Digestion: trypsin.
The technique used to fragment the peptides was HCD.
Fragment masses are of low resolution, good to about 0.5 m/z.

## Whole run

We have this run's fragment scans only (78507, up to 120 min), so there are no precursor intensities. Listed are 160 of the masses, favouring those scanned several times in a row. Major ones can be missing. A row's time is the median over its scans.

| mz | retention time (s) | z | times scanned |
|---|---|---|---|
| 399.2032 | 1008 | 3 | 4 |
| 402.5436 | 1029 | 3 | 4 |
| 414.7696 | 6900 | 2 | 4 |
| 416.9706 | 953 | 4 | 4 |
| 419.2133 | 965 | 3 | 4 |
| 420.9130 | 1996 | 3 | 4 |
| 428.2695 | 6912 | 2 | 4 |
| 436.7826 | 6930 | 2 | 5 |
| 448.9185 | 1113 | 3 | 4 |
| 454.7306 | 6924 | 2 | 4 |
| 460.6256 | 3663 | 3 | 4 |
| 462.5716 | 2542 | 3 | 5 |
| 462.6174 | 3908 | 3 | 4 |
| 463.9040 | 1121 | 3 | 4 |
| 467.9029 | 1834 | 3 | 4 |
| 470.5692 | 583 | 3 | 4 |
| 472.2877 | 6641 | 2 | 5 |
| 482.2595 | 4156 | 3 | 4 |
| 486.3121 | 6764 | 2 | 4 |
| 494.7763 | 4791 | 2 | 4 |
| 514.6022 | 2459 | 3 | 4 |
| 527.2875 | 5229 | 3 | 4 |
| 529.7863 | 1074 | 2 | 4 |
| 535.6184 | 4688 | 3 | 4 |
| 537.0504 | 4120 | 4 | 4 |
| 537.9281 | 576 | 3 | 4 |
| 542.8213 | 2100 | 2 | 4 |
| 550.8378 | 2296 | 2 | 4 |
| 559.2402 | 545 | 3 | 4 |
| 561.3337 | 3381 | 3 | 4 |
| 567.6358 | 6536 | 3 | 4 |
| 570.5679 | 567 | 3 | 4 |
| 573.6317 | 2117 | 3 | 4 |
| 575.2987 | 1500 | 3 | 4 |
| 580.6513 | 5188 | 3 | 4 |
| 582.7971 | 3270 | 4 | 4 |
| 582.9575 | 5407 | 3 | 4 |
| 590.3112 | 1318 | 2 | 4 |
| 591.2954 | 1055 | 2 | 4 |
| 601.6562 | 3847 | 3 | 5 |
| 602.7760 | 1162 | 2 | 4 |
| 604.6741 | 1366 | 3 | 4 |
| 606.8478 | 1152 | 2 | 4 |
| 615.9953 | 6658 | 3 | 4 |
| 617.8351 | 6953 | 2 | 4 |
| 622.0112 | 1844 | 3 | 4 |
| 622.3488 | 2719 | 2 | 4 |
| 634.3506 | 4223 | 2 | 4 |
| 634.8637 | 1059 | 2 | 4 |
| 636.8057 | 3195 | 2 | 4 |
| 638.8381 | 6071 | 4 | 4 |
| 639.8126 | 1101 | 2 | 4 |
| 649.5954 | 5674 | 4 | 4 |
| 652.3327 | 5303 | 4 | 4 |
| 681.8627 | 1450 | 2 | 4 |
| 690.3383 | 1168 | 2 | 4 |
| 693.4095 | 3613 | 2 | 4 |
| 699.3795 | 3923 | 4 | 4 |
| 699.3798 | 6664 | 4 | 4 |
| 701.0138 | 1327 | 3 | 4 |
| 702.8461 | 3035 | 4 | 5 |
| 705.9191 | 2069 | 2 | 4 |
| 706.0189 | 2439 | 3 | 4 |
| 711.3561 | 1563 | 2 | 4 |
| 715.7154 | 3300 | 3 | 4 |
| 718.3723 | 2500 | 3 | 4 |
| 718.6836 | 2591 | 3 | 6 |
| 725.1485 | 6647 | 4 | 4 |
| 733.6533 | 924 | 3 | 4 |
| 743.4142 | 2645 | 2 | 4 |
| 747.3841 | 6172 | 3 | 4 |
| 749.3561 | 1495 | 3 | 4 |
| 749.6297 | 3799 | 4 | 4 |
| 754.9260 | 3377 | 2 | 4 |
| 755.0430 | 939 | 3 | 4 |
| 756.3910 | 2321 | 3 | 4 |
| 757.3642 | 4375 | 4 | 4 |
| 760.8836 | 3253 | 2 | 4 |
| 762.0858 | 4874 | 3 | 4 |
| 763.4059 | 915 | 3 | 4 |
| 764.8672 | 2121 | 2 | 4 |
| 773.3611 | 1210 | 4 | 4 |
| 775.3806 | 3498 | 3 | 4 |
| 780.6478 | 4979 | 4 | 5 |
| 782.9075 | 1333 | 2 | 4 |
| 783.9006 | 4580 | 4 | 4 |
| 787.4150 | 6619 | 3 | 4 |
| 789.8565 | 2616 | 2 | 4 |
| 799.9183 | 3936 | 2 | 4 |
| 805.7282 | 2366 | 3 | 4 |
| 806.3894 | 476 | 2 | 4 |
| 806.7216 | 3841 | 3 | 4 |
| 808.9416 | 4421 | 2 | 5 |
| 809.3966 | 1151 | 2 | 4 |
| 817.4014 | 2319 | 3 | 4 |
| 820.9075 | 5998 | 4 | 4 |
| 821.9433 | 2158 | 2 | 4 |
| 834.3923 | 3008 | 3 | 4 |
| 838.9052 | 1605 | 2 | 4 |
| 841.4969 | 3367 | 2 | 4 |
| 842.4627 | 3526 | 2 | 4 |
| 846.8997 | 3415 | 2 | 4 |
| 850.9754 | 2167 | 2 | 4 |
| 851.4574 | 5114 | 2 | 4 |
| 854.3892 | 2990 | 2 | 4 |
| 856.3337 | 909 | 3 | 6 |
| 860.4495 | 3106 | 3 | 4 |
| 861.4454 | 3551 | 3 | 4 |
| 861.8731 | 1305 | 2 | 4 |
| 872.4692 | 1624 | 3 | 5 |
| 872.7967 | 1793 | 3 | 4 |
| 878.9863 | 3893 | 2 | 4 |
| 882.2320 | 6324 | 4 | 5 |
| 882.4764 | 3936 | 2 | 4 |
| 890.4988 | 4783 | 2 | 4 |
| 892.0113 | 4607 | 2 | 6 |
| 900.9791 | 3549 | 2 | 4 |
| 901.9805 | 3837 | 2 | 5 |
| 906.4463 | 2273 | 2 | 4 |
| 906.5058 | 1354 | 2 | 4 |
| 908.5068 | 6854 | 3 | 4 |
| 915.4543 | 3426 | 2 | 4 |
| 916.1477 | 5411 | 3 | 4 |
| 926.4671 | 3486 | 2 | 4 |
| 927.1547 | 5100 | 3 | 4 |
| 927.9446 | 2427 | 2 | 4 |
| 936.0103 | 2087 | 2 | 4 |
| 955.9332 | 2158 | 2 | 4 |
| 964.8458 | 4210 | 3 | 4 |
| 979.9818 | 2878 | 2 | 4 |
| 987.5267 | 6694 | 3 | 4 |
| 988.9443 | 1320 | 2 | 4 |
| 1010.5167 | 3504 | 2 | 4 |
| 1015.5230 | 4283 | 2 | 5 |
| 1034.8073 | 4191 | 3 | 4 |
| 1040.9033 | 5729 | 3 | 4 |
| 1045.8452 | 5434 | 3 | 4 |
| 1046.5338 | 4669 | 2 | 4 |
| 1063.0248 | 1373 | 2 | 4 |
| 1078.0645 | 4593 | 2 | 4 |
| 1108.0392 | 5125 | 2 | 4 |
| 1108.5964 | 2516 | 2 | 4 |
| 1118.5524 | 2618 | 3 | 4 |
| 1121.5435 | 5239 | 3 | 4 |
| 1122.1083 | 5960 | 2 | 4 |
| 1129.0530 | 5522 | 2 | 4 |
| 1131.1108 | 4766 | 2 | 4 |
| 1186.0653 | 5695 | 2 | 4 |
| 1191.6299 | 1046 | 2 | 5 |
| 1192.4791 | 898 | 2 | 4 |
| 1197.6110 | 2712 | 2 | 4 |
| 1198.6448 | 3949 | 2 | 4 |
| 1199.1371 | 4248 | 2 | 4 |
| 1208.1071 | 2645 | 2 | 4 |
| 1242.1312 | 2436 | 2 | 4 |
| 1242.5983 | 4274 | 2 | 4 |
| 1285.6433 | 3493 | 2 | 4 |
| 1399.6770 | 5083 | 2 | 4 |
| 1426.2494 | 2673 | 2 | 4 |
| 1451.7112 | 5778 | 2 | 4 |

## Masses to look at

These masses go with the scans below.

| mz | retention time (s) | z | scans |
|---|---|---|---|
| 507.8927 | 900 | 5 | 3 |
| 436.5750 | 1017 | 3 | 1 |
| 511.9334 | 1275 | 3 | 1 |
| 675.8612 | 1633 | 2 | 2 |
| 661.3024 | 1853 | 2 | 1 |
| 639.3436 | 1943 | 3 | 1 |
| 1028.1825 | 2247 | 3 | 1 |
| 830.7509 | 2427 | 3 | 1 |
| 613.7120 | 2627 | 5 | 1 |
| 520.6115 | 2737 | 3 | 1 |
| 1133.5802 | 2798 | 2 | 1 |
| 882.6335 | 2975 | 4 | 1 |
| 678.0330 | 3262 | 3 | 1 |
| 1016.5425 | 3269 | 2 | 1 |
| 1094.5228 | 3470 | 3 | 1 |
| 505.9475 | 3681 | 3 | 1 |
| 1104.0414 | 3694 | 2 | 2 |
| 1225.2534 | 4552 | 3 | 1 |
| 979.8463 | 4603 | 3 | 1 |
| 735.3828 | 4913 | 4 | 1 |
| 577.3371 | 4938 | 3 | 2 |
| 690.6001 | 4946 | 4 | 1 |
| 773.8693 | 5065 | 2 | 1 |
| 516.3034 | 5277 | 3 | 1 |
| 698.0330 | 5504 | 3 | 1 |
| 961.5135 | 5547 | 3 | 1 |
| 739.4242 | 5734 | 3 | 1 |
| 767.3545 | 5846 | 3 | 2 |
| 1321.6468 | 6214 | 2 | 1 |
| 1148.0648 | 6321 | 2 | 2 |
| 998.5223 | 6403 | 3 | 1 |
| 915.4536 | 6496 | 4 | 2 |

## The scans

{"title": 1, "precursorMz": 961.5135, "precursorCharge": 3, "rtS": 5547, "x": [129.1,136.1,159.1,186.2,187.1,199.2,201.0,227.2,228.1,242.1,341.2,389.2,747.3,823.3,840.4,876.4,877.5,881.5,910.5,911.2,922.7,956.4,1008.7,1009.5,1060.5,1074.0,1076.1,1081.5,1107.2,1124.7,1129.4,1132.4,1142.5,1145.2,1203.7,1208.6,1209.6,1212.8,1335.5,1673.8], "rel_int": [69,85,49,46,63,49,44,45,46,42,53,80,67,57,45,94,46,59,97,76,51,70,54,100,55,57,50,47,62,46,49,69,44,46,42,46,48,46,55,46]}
Assignment: FLQFVTGTSKVPLQGFAALEGMNGIQK as its M+1 isotope
P(correct): 35%
Alternative assignments: something else 65%
Assignments: 747.3 y7; 876.4 y8; 1060.5 y10; 1673.8 y16; 1074.0 y21²⁺; 389.2 b3; 1208.6 b11; 129.1 y1-H2O; 877.5 y8 M+1

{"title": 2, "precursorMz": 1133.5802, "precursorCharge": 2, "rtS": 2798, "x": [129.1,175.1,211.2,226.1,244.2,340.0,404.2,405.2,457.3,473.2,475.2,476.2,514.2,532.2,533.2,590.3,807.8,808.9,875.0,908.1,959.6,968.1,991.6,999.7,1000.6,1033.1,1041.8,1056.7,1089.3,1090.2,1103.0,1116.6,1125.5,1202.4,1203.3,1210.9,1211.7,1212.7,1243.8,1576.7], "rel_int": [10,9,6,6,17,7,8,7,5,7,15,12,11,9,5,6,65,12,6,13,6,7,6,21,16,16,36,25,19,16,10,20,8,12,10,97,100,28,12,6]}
Assignment: unknown

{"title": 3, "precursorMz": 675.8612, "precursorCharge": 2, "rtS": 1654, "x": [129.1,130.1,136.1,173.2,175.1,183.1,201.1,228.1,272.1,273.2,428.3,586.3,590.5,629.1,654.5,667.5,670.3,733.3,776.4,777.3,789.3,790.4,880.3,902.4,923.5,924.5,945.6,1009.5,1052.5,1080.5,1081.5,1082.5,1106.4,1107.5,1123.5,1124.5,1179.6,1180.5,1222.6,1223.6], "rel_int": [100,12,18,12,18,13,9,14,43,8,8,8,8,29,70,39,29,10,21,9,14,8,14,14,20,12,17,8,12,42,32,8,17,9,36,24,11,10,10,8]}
Assignment: KVAEFFGK[Carbamyl]EPR
P(correct): 85%
Alternative assignments: something else 15%
Assignments: 175.1 y1; 272.1 y2; 776.4 y6; 923.5 y7; 1052.5 y8; 1123.5 y9; 1222.6 y10; 228.1 b2; 428.3 b4; 1106.4 y9-NH3; 777.3 y6 M+1; 924.5 y7 M+1; 1107.5 y9-NH3 M+1; 1124.5 y9 M+1; 1223.6 y10 M+1

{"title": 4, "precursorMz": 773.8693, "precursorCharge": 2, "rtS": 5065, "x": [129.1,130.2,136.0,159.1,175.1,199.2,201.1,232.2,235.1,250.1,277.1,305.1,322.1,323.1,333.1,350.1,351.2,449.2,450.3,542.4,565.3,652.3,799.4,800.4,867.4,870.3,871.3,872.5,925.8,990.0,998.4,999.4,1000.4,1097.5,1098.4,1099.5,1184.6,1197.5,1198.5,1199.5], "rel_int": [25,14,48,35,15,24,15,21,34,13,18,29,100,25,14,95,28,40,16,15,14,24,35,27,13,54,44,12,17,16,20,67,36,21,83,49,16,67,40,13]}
Assignment: WYVVQ[Deamidated]AFSGFEGR
P(correct): 35%
Alternative assignments: something else 65%
Assignments: 175.1 y1; 232.2 y2; 565.3 y5; 652.3 y6; 799.4 y7; 870.3 y8; 999.4 y9; 1098.4 y10; 1197.5 y11; 350.1 b2; 449.2 b3; 322.1 a2; 867.4 a7; 136.0 Y immonium; 351.2 b2 M+1; 450.3 b3 M+1; 1000.4 y9 M+1; 1099.5 y10 M+1; 1198.5 y11 M+1

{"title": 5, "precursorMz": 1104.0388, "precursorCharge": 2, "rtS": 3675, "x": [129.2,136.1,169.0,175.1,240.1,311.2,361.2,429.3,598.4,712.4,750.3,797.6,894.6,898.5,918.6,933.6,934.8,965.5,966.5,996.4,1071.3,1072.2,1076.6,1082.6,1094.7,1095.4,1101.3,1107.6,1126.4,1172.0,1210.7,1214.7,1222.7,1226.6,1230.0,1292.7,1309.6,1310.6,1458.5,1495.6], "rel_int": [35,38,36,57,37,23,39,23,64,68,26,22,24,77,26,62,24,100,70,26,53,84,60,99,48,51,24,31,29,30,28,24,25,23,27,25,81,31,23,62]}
Assignment: LLDRVDADVEYQAAASEWR
P(correct): 90%
Assignments: 175.1 y1; 361.2 y2; 918.6 y8; 1210.7 y10; 1309.6 y11; 1495.6 y13; 933.6 y16²⁺; 712.4 b6; 898.5 b8; 1126.4 b10; 1292.7 y11-NH3; 1095.4 precursor-H2O²⁺; 136.1 Y immonium; 1310.6 y11 M+1

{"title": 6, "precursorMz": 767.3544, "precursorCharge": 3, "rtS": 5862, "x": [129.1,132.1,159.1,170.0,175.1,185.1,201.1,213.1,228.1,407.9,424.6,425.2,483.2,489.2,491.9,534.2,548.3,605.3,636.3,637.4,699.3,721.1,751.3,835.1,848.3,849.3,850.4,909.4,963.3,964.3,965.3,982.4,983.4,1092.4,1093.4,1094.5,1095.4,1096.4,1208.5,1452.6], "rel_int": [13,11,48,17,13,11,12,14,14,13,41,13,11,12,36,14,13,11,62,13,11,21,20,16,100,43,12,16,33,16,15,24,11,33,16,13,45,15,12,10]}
Assignment: WPLAHMMDLLEDPDFNEAR
P(correct): 99%
Assignments: 175.1 y1; 489.2 y4; 636.3 y5; 751.3 y6; 848.3 y7; 424.6 y7²⁺; 963.3 y8; 1092.4 y9; 605.3 b5; 982.4 b8; 491.9 b8²⁺; 1095.4 b9; 548.3 b9²⁺; 1208.5 b10; 1452.6 b12; 228.1 y2-H2O; 159.1 W immonium; 637.4 y5 M+1; 849.3 y7 M+1; 983.4 b8 M+1; 1093.4 y9 M+1; 1096.4 b9 M+1

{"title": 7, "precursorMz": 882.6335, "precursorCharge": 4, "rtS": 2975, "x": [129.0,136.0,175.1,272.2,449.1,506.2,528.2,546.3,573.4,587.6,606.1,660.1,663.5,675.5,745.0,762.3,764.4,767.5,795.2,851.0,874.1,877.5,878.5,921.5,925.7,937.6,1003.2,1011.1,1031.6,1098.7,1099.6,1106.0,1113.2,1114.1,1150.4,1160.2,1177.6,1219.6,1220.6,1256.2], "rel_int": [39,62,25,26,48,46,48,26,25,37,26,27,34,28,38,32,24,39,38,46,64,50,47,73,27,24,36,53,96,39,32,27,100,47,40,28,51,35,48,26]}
Assignment: HTHDDYQNYEYGYSVSDRQQFVGEFTGER
P(correct): 90%
Assignments: 175.1 y1; 795.2 y7; 921.5 y16²⁺; 1003.2 y17²⁺; 1031.6 y18²⁺; 1113.2 y19²⁺; 1177.6 y20²⁺; 606.1 b5; 449.1 b7²⁺; 506.2 b8²⁺; 587.6 b9²⁺; 762.3 b12²⁺; 136.0 Y immonium

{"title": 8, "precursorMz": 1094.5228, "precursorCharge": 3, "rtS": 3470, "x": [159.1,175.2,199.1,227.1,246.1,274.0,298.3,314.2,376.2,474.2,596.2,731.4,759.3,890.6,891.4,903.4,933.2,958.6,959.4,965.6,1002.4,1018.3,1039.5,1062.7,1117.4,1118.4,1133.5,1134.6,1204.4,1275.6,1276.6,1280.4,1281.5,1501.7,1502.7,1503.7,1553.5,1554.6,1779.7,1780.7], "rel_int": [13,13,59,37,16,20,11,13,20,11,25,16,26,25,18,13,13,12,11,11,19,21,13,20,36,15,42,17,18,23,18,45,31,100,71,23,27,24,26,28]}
Assignment: unknown

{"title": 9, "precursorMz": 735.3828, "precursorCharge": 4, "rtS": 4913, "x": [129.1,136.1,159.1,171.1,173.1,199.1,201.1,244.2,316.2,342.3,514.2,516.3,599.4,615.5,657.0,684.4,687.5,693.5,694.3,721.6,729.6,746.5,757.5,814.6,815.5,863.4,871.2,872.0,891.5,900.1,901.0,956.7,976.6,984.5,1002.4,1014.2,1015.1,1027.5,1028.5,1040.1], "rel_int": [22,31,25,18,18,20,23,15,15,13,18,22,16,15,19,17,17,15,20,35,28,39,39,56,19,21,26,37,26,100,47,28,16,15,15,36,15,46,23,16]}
Assignment: VNRDNISLDLGNN[Deamidated]AEAVILREDMLPR
P(correct): 20%
Alternative assignments: VNRDNISLDLGN[Deamidated]NAEAVILREDMLPR 10%; something else 70%
Assignments, assuming the first: 516.3 y4; 316.2 y5²⁺; 721.6 y12²⁺; 814.6 y14²⁺; 900.1 y16²⁺; 956.7 y17²⁺; 1014.2 y18²⁺; 1027.5 b9; 514.2 b9²⁺; 694.3 b6-H2O; 342.3 a3; 684.4 a6; 599.4 b5 or b11²⁺; 1028.5 b9 M+1

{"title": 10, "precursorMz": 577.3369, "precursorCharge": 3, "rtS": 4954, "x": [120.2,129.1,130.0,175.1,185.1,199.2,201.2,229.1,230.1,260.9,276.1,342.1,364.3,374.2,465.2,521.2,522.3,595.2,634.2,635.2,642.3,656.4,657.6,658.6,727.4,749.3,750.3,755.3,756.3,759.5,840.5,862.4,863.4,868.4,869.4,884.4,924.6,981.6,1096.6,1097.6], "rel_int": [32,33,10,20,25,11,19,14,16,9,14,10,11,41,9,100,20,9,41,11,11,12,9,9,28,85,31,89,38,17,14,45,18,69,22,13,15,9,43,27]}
Assignment: VIDRTGLILDIFAQR
P(correct): 99%
Assignments: 175.1 y1; 374.2 y3; 521.2 y4; 634.2 y5; 749.3 y6; 862.4 y7; 759.5 y13²⁺; 642.3 b6; 755.3 b7; 868.4 b8; 981.6 b9; 1096.6 b10; 185.1 a2; 522.3 y4 M+1; 635.2 y5 M+1; 750.3 y6 M+1; 756.3 b7 M+1; 863.4 y7 M+1; 869.4 b8 M+1; 1097.6 b10 M+1

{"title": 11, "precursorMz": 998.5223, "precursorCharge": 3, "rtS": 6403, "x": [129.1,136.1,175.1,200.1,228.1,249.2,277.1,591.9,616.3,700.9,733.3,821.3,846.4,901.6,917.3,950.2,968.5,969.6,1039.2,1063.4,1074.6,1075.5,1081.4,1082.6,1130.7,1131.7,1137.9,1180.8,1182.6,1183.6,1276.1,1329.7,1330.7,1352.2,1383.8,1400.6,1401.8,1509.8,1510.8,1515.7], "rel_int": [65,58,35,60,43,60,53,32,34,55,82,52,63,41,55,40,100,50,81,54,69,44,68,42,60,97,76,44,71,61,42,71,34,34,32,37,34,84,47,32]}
Assignment: LYNDKVIAGFAGGTADAFTLFELFERK
P(correct): 99%
Assignments: 821.3 y6; 968.5 y7; 1081.4 y8; 1182.6 y9; 591.9 y9²⁺; 1329.7 y10; 1400.6 y11; 700.9 y11²⁺; 1515.7 y12; 901.6 y16²⁺; 1039.2 y19²⁺; 1074.6 y20²⁺; 1180.8 y22²⁺; 277.1 b2; 733.3 b6; 846.4 b7; 917.3 b8; 129.1 y1-H2O; 249.2 a2; 136.1 Y immonium; 969.6 y7 M+1; 1082.6 y8 M+1; 1183.6 y9 M+1; 1330.7 y10 M+1; 1401.8 y11 M+1

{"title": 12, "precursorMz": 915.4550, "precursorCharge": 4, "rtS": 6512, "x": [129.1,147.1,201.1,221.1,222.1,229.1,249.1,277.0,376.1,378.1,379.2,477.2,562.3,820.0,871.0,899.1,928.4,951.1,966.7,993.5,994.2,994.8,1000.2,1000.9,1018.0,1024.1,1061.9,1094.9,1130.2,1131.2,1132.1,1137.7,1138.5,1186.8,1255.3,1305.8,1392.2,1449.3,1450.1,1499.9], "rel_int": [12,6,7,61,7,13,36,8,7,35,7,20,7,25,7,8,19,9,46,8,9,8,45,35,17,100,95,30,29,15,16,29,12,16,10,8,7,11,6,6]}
Assignment: TFEVLATN[Deamidated]GDTHLGGEDFDSRLINYLVEEFKK
P(correct): 75%
Alternative assignments: TFEVLATNGDTHLGGEDFDSRLINYLVEEFKK as its M+1 isotope 10%; something else 15%
Assignments, assuming the first: 147.1 y1; 820.0 y13²⁺; 951.1 y15²⁺; 1130.2 y19²⁺; 1255.3 y21²⁺; 1305.8 y22²⁺; 928.4 y24³⁺; 1449.3 y25²⁺; 966.7 y25³⁺; 1499.9 y26²⁺; 1000.2 y26³⁺; 1024.1 y27³⁺; 1061.9 y28³⁺; 1094.9 y29³⁺; 1137.7 y30³⁺; 249.1 b2; 378.1 b3; 477.2 b4; 129.1 y1-H2O; 1018.0 y27-H2O³⁺; 221.1 a2; 562.3 a5; 994.2 y26-H2O³⁺ or b27³⁺; 1186.8 y20²⁺ or y31³⁺; 379.2 b3 M+1

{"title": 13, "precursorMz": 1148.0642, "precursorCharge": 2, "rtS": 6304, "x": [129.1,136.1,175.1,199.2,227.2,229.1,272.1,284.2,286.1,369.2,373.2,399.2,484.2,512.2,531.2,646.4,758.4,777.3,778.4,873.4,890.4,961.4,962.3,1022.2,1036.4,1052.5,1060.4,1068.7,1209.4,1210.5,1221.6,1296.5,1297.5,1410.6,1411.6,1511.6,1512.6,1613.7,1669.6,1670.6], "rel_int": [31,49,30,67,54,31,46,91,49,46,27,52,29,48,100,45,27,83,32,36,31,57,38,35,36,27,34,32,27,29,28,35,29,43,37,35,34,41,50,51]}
Assignment: [Acetyl]-EAVAAAEVTERKPDNDGVEPR
P(correct): 40%
Alternative assignments: something else 60%
Assignments: 175.1 y1; 272.1 y2; 484.2 b5

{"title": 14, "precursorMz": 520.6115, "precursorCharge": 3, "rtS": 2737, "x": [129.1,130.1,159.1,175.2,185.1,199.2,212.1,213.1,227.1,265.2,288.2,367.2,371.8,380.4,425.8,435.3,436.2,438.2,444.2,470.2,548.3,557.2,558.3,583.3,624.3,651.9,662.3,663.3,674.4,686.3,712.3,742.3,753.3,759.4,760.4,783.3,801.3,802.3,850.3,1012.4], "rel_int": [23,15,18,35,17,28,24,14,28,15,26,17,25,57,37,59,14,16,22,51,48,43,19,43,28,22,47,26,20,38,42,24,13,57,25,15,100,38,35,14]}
Assignment: ERGTLEDPNLFIR
P(correct): 99%
Assignments: 175.2 y1; 288.2 y2; 435.3 y3; 548.3 y4; 662.3 y5; 759.4 y6; 380.4 y6²⁺; 438.2 y7²⁺; 444.2 b4; 557.2 b5; 686.3 b6; 801.3 b7; 1012.4 b9; 742.3 y6-NH3; 783.3 b7-H2O; 436.2 y3 M+1; 558.3 b5 M+1; 663.3 y5 M+1; 760.4 y6 M+1; 802.3 b7 M+1

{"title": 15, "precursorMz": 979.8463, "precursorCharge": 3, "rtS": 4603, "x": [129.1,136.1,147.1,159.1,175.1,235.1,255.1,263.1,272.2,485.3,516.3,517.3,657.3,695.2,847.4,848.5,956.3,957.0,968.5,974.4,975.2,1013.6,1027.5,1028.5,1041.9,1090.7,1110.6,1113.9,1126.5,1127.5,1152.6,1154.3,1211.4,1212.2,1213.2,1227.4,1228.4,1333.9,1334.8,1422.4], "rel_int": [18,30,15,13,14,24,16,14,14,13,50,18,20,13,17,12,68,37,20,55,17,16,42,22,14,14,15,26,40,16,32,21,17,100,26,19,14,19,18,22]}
Assignment: VNRDNISLDLGNNAEAVILREDMLPR
P(correct): 90%
Assignments: 175.1 y1; 272.2 y2; 516.3 y4; 956.3 y17²⁺; 1013.6 y18²⁺; 1113.9 y20²⁺; 1227.4 y22²⁺; 485.3 b4; 1027.5 b9; 1154.3 b21²⁺; 1211.4 b22²⁺; 1333.9 b24²⁺; 255.1 y2-NH3; 517.3 y4 M+1; 1028.5 b9 M+1

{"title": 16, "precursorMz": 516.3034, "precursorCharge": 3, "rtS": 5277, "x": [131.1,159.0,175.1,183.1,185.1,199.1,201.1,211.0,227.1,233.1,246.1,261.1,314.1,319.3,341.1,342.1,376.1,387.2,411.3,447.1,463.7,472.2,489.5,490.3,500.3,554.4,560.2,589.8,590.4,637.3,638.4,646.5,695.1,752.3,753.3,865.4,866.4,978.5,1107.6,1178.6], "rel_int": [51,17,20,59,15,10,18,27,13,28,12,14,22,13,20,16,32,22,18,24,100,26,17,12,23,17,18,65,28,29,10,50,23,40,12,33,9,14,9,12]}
Assignment: SAPLAEIIDHIIVR
P(correct): 99%
Assignments: 175.1 y1; 387.2 y3; 500.3 y4; 637.3 y5; 319.3 y5²⁺; 752.3 y6; 865.4 y7; 978.5 y8; 1107.6 y9; 554.4 y9²⁺; 1178.6 y10; 589.8 y10²⁺; 646.5 y11²⁺; 695.1 y12²⁺; 463.7 y12³⁺; 159.0 b2; 131.1 a2; 638.4 y5 M+1; 753.3 y6 M+1; 866.4 y7 M+1

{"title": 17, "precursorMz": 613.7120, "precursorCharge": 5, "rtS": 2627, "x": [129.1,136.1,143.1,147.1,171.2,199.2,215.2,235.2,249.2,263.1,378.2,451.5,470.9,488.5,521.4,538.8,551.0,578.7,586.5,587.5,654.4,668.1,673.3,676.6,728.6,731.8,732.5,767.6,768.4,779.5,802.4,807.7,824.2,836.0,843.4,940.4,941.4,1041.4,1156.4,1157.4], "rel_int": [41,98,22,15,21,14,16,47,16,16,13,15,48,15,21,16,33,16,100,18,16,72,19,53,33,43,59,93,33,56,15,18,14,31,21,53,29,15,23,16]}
Assignment: HRIVGIHTEGAYQAIYVDTPGLHMEEK
P(correct): 99%
Assignments: 147.1 y1; 673.3 y5; 843.4 y7; 940.4 y8; 470.9 y8²⁺; 1041.4 y9; 521.4 y9²⁺; 1156.4 y10; 578.7 y10²⁺; 551.0 b10²⁺; 586.5 b11²⁺; 668.1 b12²⁺; 731.8 b13²⁺; 488.5 b13³⁺; 767.6 b14²⁺; 824.2 b15²⁺; 129.1 y1-H2O; 136.1 Y immonium; 941.4 y8 M+1; 1157.4 y10 M+1

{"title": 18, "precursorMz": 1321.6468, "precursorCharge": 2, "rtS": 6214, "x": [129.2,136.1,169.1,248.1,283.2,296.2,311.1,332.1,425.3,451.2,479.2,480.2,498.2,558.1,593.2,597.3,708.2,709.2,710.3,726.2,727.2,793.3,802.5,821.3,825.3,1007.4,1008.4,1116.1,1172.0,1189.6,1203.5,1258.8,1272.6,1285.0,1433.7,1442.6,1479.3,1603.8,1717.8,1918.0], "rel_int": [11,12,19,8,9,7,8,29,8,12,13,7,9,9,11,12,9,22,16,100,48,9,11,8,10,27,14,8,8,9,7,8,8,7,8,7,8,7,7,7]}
Assignment: KTAEDYLGEPVTEAVITVPAYFND
P(correct): 90%
Assignments: 248.1 y2; 558.1 y4; 726.2 y6; 825.3 y7; 708.2 b6; 821.3 b7; 1007.4 b9; 1203.5 b11; 1433.7 b13; 1603.8 b15; 802.5 b15²⁺; 709.2 y6-NH3; 1918.0 y18-NH3; 283.2 b3-H2O; 793.3 a7; 136.1 Y immonium; 727.2 y6 M+1; 1008.4 b9 M+1

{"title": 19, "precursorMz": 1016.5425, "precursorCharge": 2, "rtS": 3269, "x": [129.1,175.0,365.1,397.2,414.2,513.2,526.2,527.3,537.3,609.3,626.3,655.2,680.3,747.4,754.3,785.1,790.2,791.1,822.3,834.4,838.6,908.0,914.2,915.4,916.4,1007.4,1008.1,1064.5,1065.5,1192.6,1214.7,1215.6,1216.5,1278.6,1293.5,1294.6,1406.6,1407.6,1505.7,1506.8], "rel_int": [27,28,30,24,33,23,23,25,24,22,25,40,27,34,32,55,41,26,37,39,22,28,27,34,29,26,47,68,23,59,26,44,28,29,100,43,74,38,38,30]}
Assignment: LNEGLVITQGFIGSENKGR
P(correct): 99%
Assignments: 175.0 y1; 747.4 y7; 1064.5 y10; 1192.6 y11; 1293.5 y12; 1406.6 y13; 1505.7 y14; 838.6 y16²⁺; 414.2 b4; 527.3 b5; 626.3 b6; 397.2 b4-NH3; 609.3 b6-NH3; 1065.5 y10 M+1; 1294.6 y12 M+1; 1407.6 y13 M+1; 1506.8 y14 M+1

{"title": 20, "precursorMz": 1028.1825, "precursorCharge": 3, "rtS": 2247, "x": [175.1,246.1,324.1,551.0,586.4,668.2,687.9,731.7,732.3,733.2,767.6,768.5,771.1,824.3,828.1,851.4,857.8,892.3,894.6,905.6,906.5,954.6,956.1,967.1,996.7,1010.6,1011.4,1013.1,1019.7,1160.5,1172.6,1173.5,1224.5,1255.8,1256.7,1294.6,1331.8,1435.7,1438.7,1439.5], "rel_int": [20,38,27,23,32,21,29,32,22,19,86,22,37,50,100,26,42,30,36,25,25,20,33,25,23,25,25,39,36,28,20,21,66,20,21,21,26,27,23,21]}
Assignment: HRIVGIHTEGAYQAIYVDTPGLHM[Oxidation]EEK as its M+2 isotope
P(correct): 70%
Alternative assignments: something else 30%
Assignments: 1172.6 y10; 1019.7 y18²⁺; 892.3 y24³⁺; 551.0 b10²⁺; 586.4 b11²⁺; 668.2 b12²⁺; 731.7 b13²⁺; 767.6 b14²⁺; 824.3 b15²⁺; 905.6 b16²⁺; 1010.6 y18-H2O²⁺

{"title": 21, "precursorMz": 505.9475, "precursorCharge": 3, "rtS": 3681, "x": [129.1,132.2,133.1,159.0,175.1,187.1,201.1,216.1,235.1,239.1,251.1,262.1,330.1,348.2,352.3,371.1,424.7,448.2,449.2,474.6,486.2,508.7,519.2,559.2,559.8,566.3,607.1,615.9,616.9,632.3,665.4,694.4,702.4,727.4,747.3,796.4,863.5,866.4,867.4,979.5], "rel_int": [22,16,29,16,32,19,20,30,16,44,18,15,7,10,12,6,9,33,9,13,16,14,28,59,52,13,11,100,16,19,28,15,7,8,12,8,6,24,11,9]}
Assignment: EGVLTRIDLAWSR
P(correct): 99%
Assignments: 175.1 y1; 262.1 y2; 448.2 y3; 519.2 y4; 632.3 y5; 747.3 y6; 508.7 y8²⁺; 559.2 y9²⁺; 615.9 y10²⁺; 665.4 y11²⁺; 694.4 y12²⁺; 187.1 b2; 607.1 y10-H2O²⁺; 866.4 b8-H2O; 371.1 a4; 449.2 y3 M+1; 867.4 b8-H2O M+1

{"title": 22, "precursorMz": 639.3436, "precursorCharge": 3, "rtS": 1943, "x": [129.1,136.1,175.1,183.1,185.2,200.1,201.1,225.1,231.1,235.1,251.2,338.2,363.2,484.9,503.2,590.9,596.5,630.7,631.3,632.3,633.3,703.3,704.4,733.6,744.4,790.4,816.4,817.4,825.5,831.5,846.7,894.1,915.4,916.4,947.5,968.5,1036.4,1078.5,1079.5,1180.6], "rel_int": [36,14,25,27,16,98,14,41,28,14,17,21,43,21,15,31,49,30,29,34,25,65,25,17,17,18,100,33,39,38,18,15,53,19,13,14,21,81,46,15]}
Assignment: KHLEINPDHSIIETLR as its M+1 isotope
P(correct): 55%
Alternative assignments: KHLEIN[Deamidated]PDHSIIETLR 15%; something else 30%
Assignments, assuming the first: 175.1 y1; 631.3 y5; 744.4 y6; 831.5 y7; 968.5 y8; 484.9 y8²⁺; 1180.6 y10; 590.9 y10²⁺; 825.5 y14²⁺; 894.1 y15²⁺; 596.5 y15³⁺; 947.5 b8

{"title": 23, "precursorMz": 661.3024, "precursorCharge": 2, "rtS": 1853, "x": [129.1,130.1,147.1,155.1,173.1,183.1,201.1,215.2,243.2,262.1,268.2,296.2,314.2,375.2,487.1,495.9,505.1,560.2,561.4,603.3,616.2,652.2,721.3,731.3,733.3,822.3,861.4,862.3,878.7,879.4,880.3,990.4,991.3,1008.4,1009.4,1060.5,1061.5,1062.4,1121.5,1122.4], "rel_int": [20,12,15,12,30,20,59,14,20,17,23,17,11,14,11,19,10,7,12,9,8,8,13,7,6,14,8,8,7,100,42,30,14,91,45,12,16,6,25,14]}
Assignment: EAMQRMDQANK
P(correct): 50%
Alternative assignments: EMAQRMDQANK 25%; something else 25%
Assignments, assuming the first: 147.1 y1; 1121.5 y9; 561.4 y9²⁺; 201.1 b2; 616.2 b5; 1061.5 b9; 129.1 y1-H2O; 243.2 y2-H2O; 183.1 b2-H2O; 173.1 a2; 314.2 y3-H2O or b3-H2O; 495.9 y8²⁺ or b8²⁺; 990.4 y8 or b8; 652.2 precursor-H2O²⁺; 1062.4 b9 M+1; 1122.4 y9 M+1

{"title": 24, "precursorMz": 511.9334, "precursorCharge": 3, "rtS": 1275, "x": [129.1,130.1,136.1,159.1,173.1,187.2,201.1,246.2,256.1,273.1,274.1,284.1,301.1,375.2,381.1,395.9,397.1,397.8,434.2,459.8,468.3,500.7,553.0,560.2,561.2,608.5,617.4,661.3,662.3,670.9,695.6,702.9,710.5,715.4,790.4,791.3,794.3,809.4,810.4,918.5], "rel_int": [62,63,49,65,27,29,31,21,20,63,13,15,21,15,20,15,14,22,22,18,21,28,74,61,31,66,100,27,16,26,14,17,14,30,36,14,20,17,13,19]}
Assignment: NWESVKEQVMRK
P(correct): 99%
Assignments: 434.2 y3; 661.3 y5; 790.4 y6; 395.9 y6²⁺; 918.5 y7; 459.8 y7²⁺; 553.0 y9²⁺; 617.4 y10²⁺; 710.5 y11²⁺; 301.1 b2; 129.1 y1-H2O; 284.1 b2-NH3; 273.1 a2; 159.1 W immonium; 791.3 y6 M+1

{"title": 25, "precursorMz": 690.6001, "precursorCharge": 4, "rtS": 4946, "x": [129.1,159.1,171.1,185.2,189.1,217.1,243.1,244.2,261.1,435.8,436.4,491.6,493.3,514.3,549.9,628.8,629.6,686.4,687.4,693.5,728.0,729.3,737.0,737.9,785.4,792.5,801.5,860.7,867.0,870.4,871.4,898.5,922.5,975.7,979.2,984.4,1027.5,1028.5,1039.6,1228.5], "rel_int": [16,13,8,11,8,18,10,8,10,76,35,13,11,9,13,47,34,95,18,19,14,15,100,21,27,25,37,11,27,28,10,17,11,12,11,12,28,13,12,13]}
Assignment: TDLDKLVIEMETN[Deamidated]GTIDPEEAIRR
P(correct): 90%
Assignments: 870.4 y7; 435.8 y7²⁺; 493.3 y8²⁺; 549.9 y9²⁺; 628.8 y11²⁺; 737.0 y13²⁺; 491.6 y13³⁺; 801.5 y14²⁺; 867.0 y15²⁺; 217.1 b2; 785.4 b7; 898.5 b8; 1027.5 b9; 514.3 b9²⁺; 728.0 y13-H2O²⁺; 792.5 y14-H2O²⁺; 922.5 y16-H2O²⁺; 871.4 y7 M+1; 1028.5 b9 M+1

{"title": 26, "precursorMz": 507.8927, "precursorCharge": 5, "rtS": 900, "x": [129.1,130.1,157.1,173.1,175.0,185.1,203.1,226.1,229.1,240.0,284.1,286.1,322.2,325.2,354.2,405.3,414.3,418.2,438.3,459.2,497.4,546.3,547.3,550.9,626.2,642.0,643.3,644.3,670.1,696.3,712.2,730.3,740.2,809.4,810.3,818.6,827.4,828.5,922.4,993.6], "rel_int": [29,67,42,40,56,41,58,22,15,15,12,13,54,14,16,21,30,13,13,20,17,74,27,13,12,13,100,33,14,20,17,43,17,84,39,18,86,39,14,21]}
Assignment: unknown

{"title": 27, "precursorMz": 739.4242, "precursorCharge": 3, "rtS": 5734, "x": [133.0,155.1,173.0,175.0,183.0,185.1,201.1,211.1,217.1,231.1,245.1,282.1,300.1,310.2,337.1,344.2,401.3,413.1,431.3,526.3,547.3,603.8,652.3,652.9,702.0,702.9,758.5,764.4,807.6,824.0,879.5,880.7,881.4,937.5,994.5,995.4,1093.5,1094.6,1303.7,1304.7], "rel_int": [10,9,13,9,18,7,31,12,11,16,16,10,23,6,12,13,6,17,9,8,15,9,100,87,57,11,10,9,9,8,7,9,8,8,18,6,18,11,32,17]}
Assignment: NREAVMIVPIVDDHLILIR
P(correct): 99%
Assignments: 175.0 y1; 401.3 y3; 764.4 y6; 879.5 y7; 994.5 y8; 1093.5 y9; 547.3 y9²⁺; 603.8 y10²⁺; 1303.7 y11; 652.3 y11²⁺; 702.0 y12²⁺; 758.5 y13²⁺; 824.0 y14²⁺; 201.1 y3²⁺ or b3²⁺; 995.4 y8 M+1; 1094.6 y9 M+1; 1304.7 y11 M+1

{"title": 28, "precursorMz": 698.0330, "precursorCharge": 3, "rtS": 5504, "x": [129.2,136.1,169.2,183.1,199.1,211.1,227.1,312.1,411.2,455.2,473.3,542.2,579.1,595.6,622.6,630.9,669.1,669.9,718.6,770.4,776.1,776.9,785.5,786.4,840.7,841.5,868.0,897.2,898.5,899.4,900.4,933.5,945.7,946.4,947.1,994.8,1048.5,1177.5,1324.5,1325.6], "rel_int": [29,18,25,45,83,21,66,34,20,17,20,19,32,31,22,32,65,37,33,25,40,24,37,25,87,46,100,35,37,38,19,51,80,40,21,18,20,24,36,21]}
Assignment: IIMPVDVFEMELSDKAVR
P(correct): 99%
Assignments: 473.3 y4; 1048.5 y9; 1177.5 y10; 1324.5 y11; 868.0 y15²⁺; 933.5 y16²⁺; 622.6 y16³⁺; 227.1 b2; 455.2 b4; 669.1 b6; 199.1 a2; 579.1 y15³⁺ or b10-H2O²⁺; 770.4 y7-H2O or y13²⁺; 669.9 b6 M+1; 1325.6 y11 M+1

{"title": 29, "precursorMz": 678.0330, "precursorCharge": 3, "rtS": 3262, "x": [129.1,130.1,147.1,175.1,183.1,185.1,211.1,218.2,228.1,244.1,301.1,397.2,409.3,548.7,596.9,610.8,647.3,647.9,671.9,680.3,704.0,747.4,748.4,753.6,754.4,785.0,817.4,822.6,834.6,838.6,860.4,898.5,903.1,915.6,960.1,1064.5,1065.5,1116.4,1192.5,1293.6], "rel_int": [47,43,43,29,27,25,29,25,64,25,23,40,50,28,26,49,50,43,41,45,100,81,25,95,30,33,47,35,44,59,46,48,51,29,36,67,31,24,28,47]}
Same neutral mass as scan 19, in a different charge state and at about the same time. Recurring here: scan 19's y1, y7, y10, y11, y12 and y16²⁺.
Assignment: LNEGLVITQGFIGSENKGR
P(correct): 99%
Assignments: 175.1 y1; 747.4 y7; 860.4 y8; 1064.5 y10; 1192.5 y11; 596.9 y11²⁺; 1293.6 y12; 647.3 y12²⁺; 704.0 y13²⁺; 753.6 y14²⁺; 838.6 y16²⁺; 903.1 y17²⁺; 960.1 y18²⁺; 228.1 b2; 211.1 b2-NH3; 748.4 y7 M+1; 1065.5 y10 M+1

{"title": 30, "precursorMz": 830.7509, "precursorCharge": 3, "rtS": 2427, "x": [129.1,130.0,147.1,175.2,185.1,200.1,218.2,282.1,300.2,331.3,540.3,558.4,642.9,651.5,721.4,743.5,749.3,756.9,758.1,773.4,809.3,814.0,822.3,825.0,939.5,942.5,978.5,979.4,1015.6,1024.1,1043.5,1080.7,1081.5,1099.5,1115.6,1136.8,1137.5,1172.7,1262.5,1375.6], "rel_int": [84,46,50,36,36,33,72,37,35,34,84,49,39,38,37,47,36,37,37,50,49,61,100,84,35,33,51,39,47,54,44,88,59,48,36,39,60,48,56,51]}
Assignment: WRVEIMSASEGEHGGYKEIIAK
P(correct): 90%
Assignments: 147.1 y1; 218.2 y2; 331.3 y3; 978.5 y9; 1115.6 y10; 558.4 y10²⁺; 651.5 y12²⁺; 1375.6 b12; 756.9 b13²⁺; 814.0 b15²⁺; 1024.1 b18²⁺; 1080.7 b19²⁺; 1137.5 b20²⁺; 1172.7 b21²⁺; 129.1 y1-H2O; 200.1 y2-H2O; 825.0 precursor-H2O³⁺; 979.4 y9 M+1

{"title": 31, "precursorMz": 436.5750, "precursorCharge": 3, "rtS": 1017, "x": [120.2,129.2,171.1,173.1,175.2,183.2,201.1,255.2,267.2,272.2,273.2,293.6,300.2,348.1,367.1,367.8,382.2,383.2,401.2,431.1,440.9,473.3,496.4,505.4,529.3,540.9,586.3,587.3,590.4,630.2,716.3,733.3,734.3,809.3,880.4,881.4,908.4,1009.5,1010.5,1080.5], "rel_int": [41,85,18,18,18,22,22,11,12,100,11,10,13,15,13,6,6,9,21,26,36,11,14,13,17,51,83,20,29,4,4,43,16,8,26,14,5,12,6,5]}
Compared with scan 3, this peptide measures about 43.00 Da lighter. Shared peaks include scan 3's y1 and y2. Shifted by that mass: that scan's y6 to 733.3, y7 to 880.4, y8 to 1009.5, y9 to 1080.5.
Assignment: KVAEFFGKEPR
P(correct): 99%
Assignments: 175.2 y1; 272.2 y2; 401.2 y3; 201.1 y3²⁺; 529.3 y4; 586.3 y5; 293.6 y5²⁺; 733.3 y6; 367.1 y6²⁺; 880.4 y7; 440.9 y7²⁺; 1009.5 y8; 505.4 y8²⁺; 1080.5 y9; 540.9 y9²⁺; 590.4 y10²⁺; 255.2 y2-NH3; 383.2 y3-H2O; 716.3 y6-NH3; 496.4 y8-H2O²⁺; 120.2 F immonium; 587.3 y5 M+1; 734.3 y6 M+1; 881.4 y7 M+1; 1010.5 y8 M+1

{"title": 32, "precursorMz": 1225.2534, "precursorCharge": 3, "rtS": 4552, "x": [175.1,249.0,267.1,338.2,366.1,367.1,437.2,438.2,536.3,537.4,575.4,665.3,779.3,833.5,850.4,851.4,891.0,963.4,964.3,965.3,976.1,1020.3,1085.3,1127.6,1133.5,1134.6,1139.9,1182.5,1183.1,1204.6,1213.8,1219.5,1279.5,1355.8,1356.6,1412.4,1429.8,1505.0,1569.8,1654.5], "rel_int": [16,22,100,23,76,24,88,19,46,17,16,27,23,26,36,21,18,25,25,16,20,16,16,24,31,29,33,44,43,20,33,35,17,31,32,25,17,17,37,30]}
Assignment: no peptide assigned

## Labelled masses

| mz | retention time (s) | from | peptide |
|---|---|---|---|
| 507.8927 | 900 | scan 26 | unassigned |
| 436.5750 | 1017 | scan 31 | KVAEFFGKEPR |
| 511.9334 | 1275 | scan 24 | NWESVKEQVMRK |
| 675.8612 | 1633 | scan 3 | KVAEFFGK[Carbamyl]EPR |
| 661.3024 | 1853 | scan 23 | EAMQRMDQANK (uncertain) |
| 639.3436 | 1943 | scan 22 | KHLEINPDHSIIETLR as its M+1 isotope (uncertain) |
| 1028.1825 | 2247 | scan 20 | HRIVGIHTEGAYQAIYVDTPGLHM[Oxidation]EEK as its M+2 isotope (uncertain) |
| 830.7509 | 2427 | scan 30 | WRVEIMSASEGEHGGYKEIIAK |
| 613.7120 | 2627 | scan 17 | HRIVGIHTEGAYQAIYVDTPGLHMEEK |
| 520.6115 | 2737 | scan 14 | ERGTLEDPNLFIR |
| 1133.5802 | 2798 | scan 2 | unassigned |
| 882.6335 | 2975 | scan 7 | HTHDDYQNYEYGYSVSDRQQFVGEFTGER |
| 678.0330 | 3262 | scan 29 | LNEGLVITQGFIGSENKGR |
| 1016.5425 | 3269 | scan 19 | LNEGLVITQGFIGSENKGR |
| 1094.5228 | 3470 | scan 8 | unassigned |
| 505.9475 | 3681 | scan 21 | EGVLTRIDLAWSR |
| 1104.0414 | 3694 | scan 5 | LLDRVDADVEYQAAASEWR |
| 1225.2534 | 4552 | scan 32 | unassigned |
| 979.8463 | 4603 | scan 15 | VNRDNISLDLGNNAEAVILREDMLPR |
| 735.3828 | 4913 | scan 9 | VNRDNISLDLGNN[Deamidated]AEAVILREDMLPR (only a guess) |
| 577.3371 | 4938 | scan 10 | VIDRTGLILDIFAQR |
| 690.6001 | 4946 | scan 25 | TDLDKLVIEMETN[Deamidated]GTIDPEEAIRR |
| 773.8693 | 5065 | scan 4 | WYVVQ[Deamidated]AFSGFEGR (only a guess) |
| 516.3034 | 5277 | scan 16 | SAPLAEIIDHIIVR |
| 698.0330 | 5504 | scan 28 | IIMPVDVFEMELSDKAVR |
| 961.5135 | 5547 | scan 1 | FLQFVTGTSKVPLQGFAALEGMNGIQK as its M+1 isotope (only a guess) |
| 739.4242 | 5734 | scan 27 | NREAVMIVPIVDDHLILIR |
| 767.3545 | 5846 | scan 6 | WPLAHMMDLLEDPDFNEAR |
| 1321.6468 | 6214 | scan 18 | KTAEDYLGEPVTEAVITVPAYFND |
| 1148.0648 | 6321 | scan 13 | [Acetyl]-EAVAAAEVTERKPDNDGVEPR (only a guess) |
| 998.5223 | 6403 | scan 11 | LYNDKVIAGFAGGTADAFTLFELFERK |
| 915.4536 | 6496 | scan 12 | TFEVLATN[Deamidated]GDTHLGGEDFDSRLINYLVEEFKK (modification uncertain) |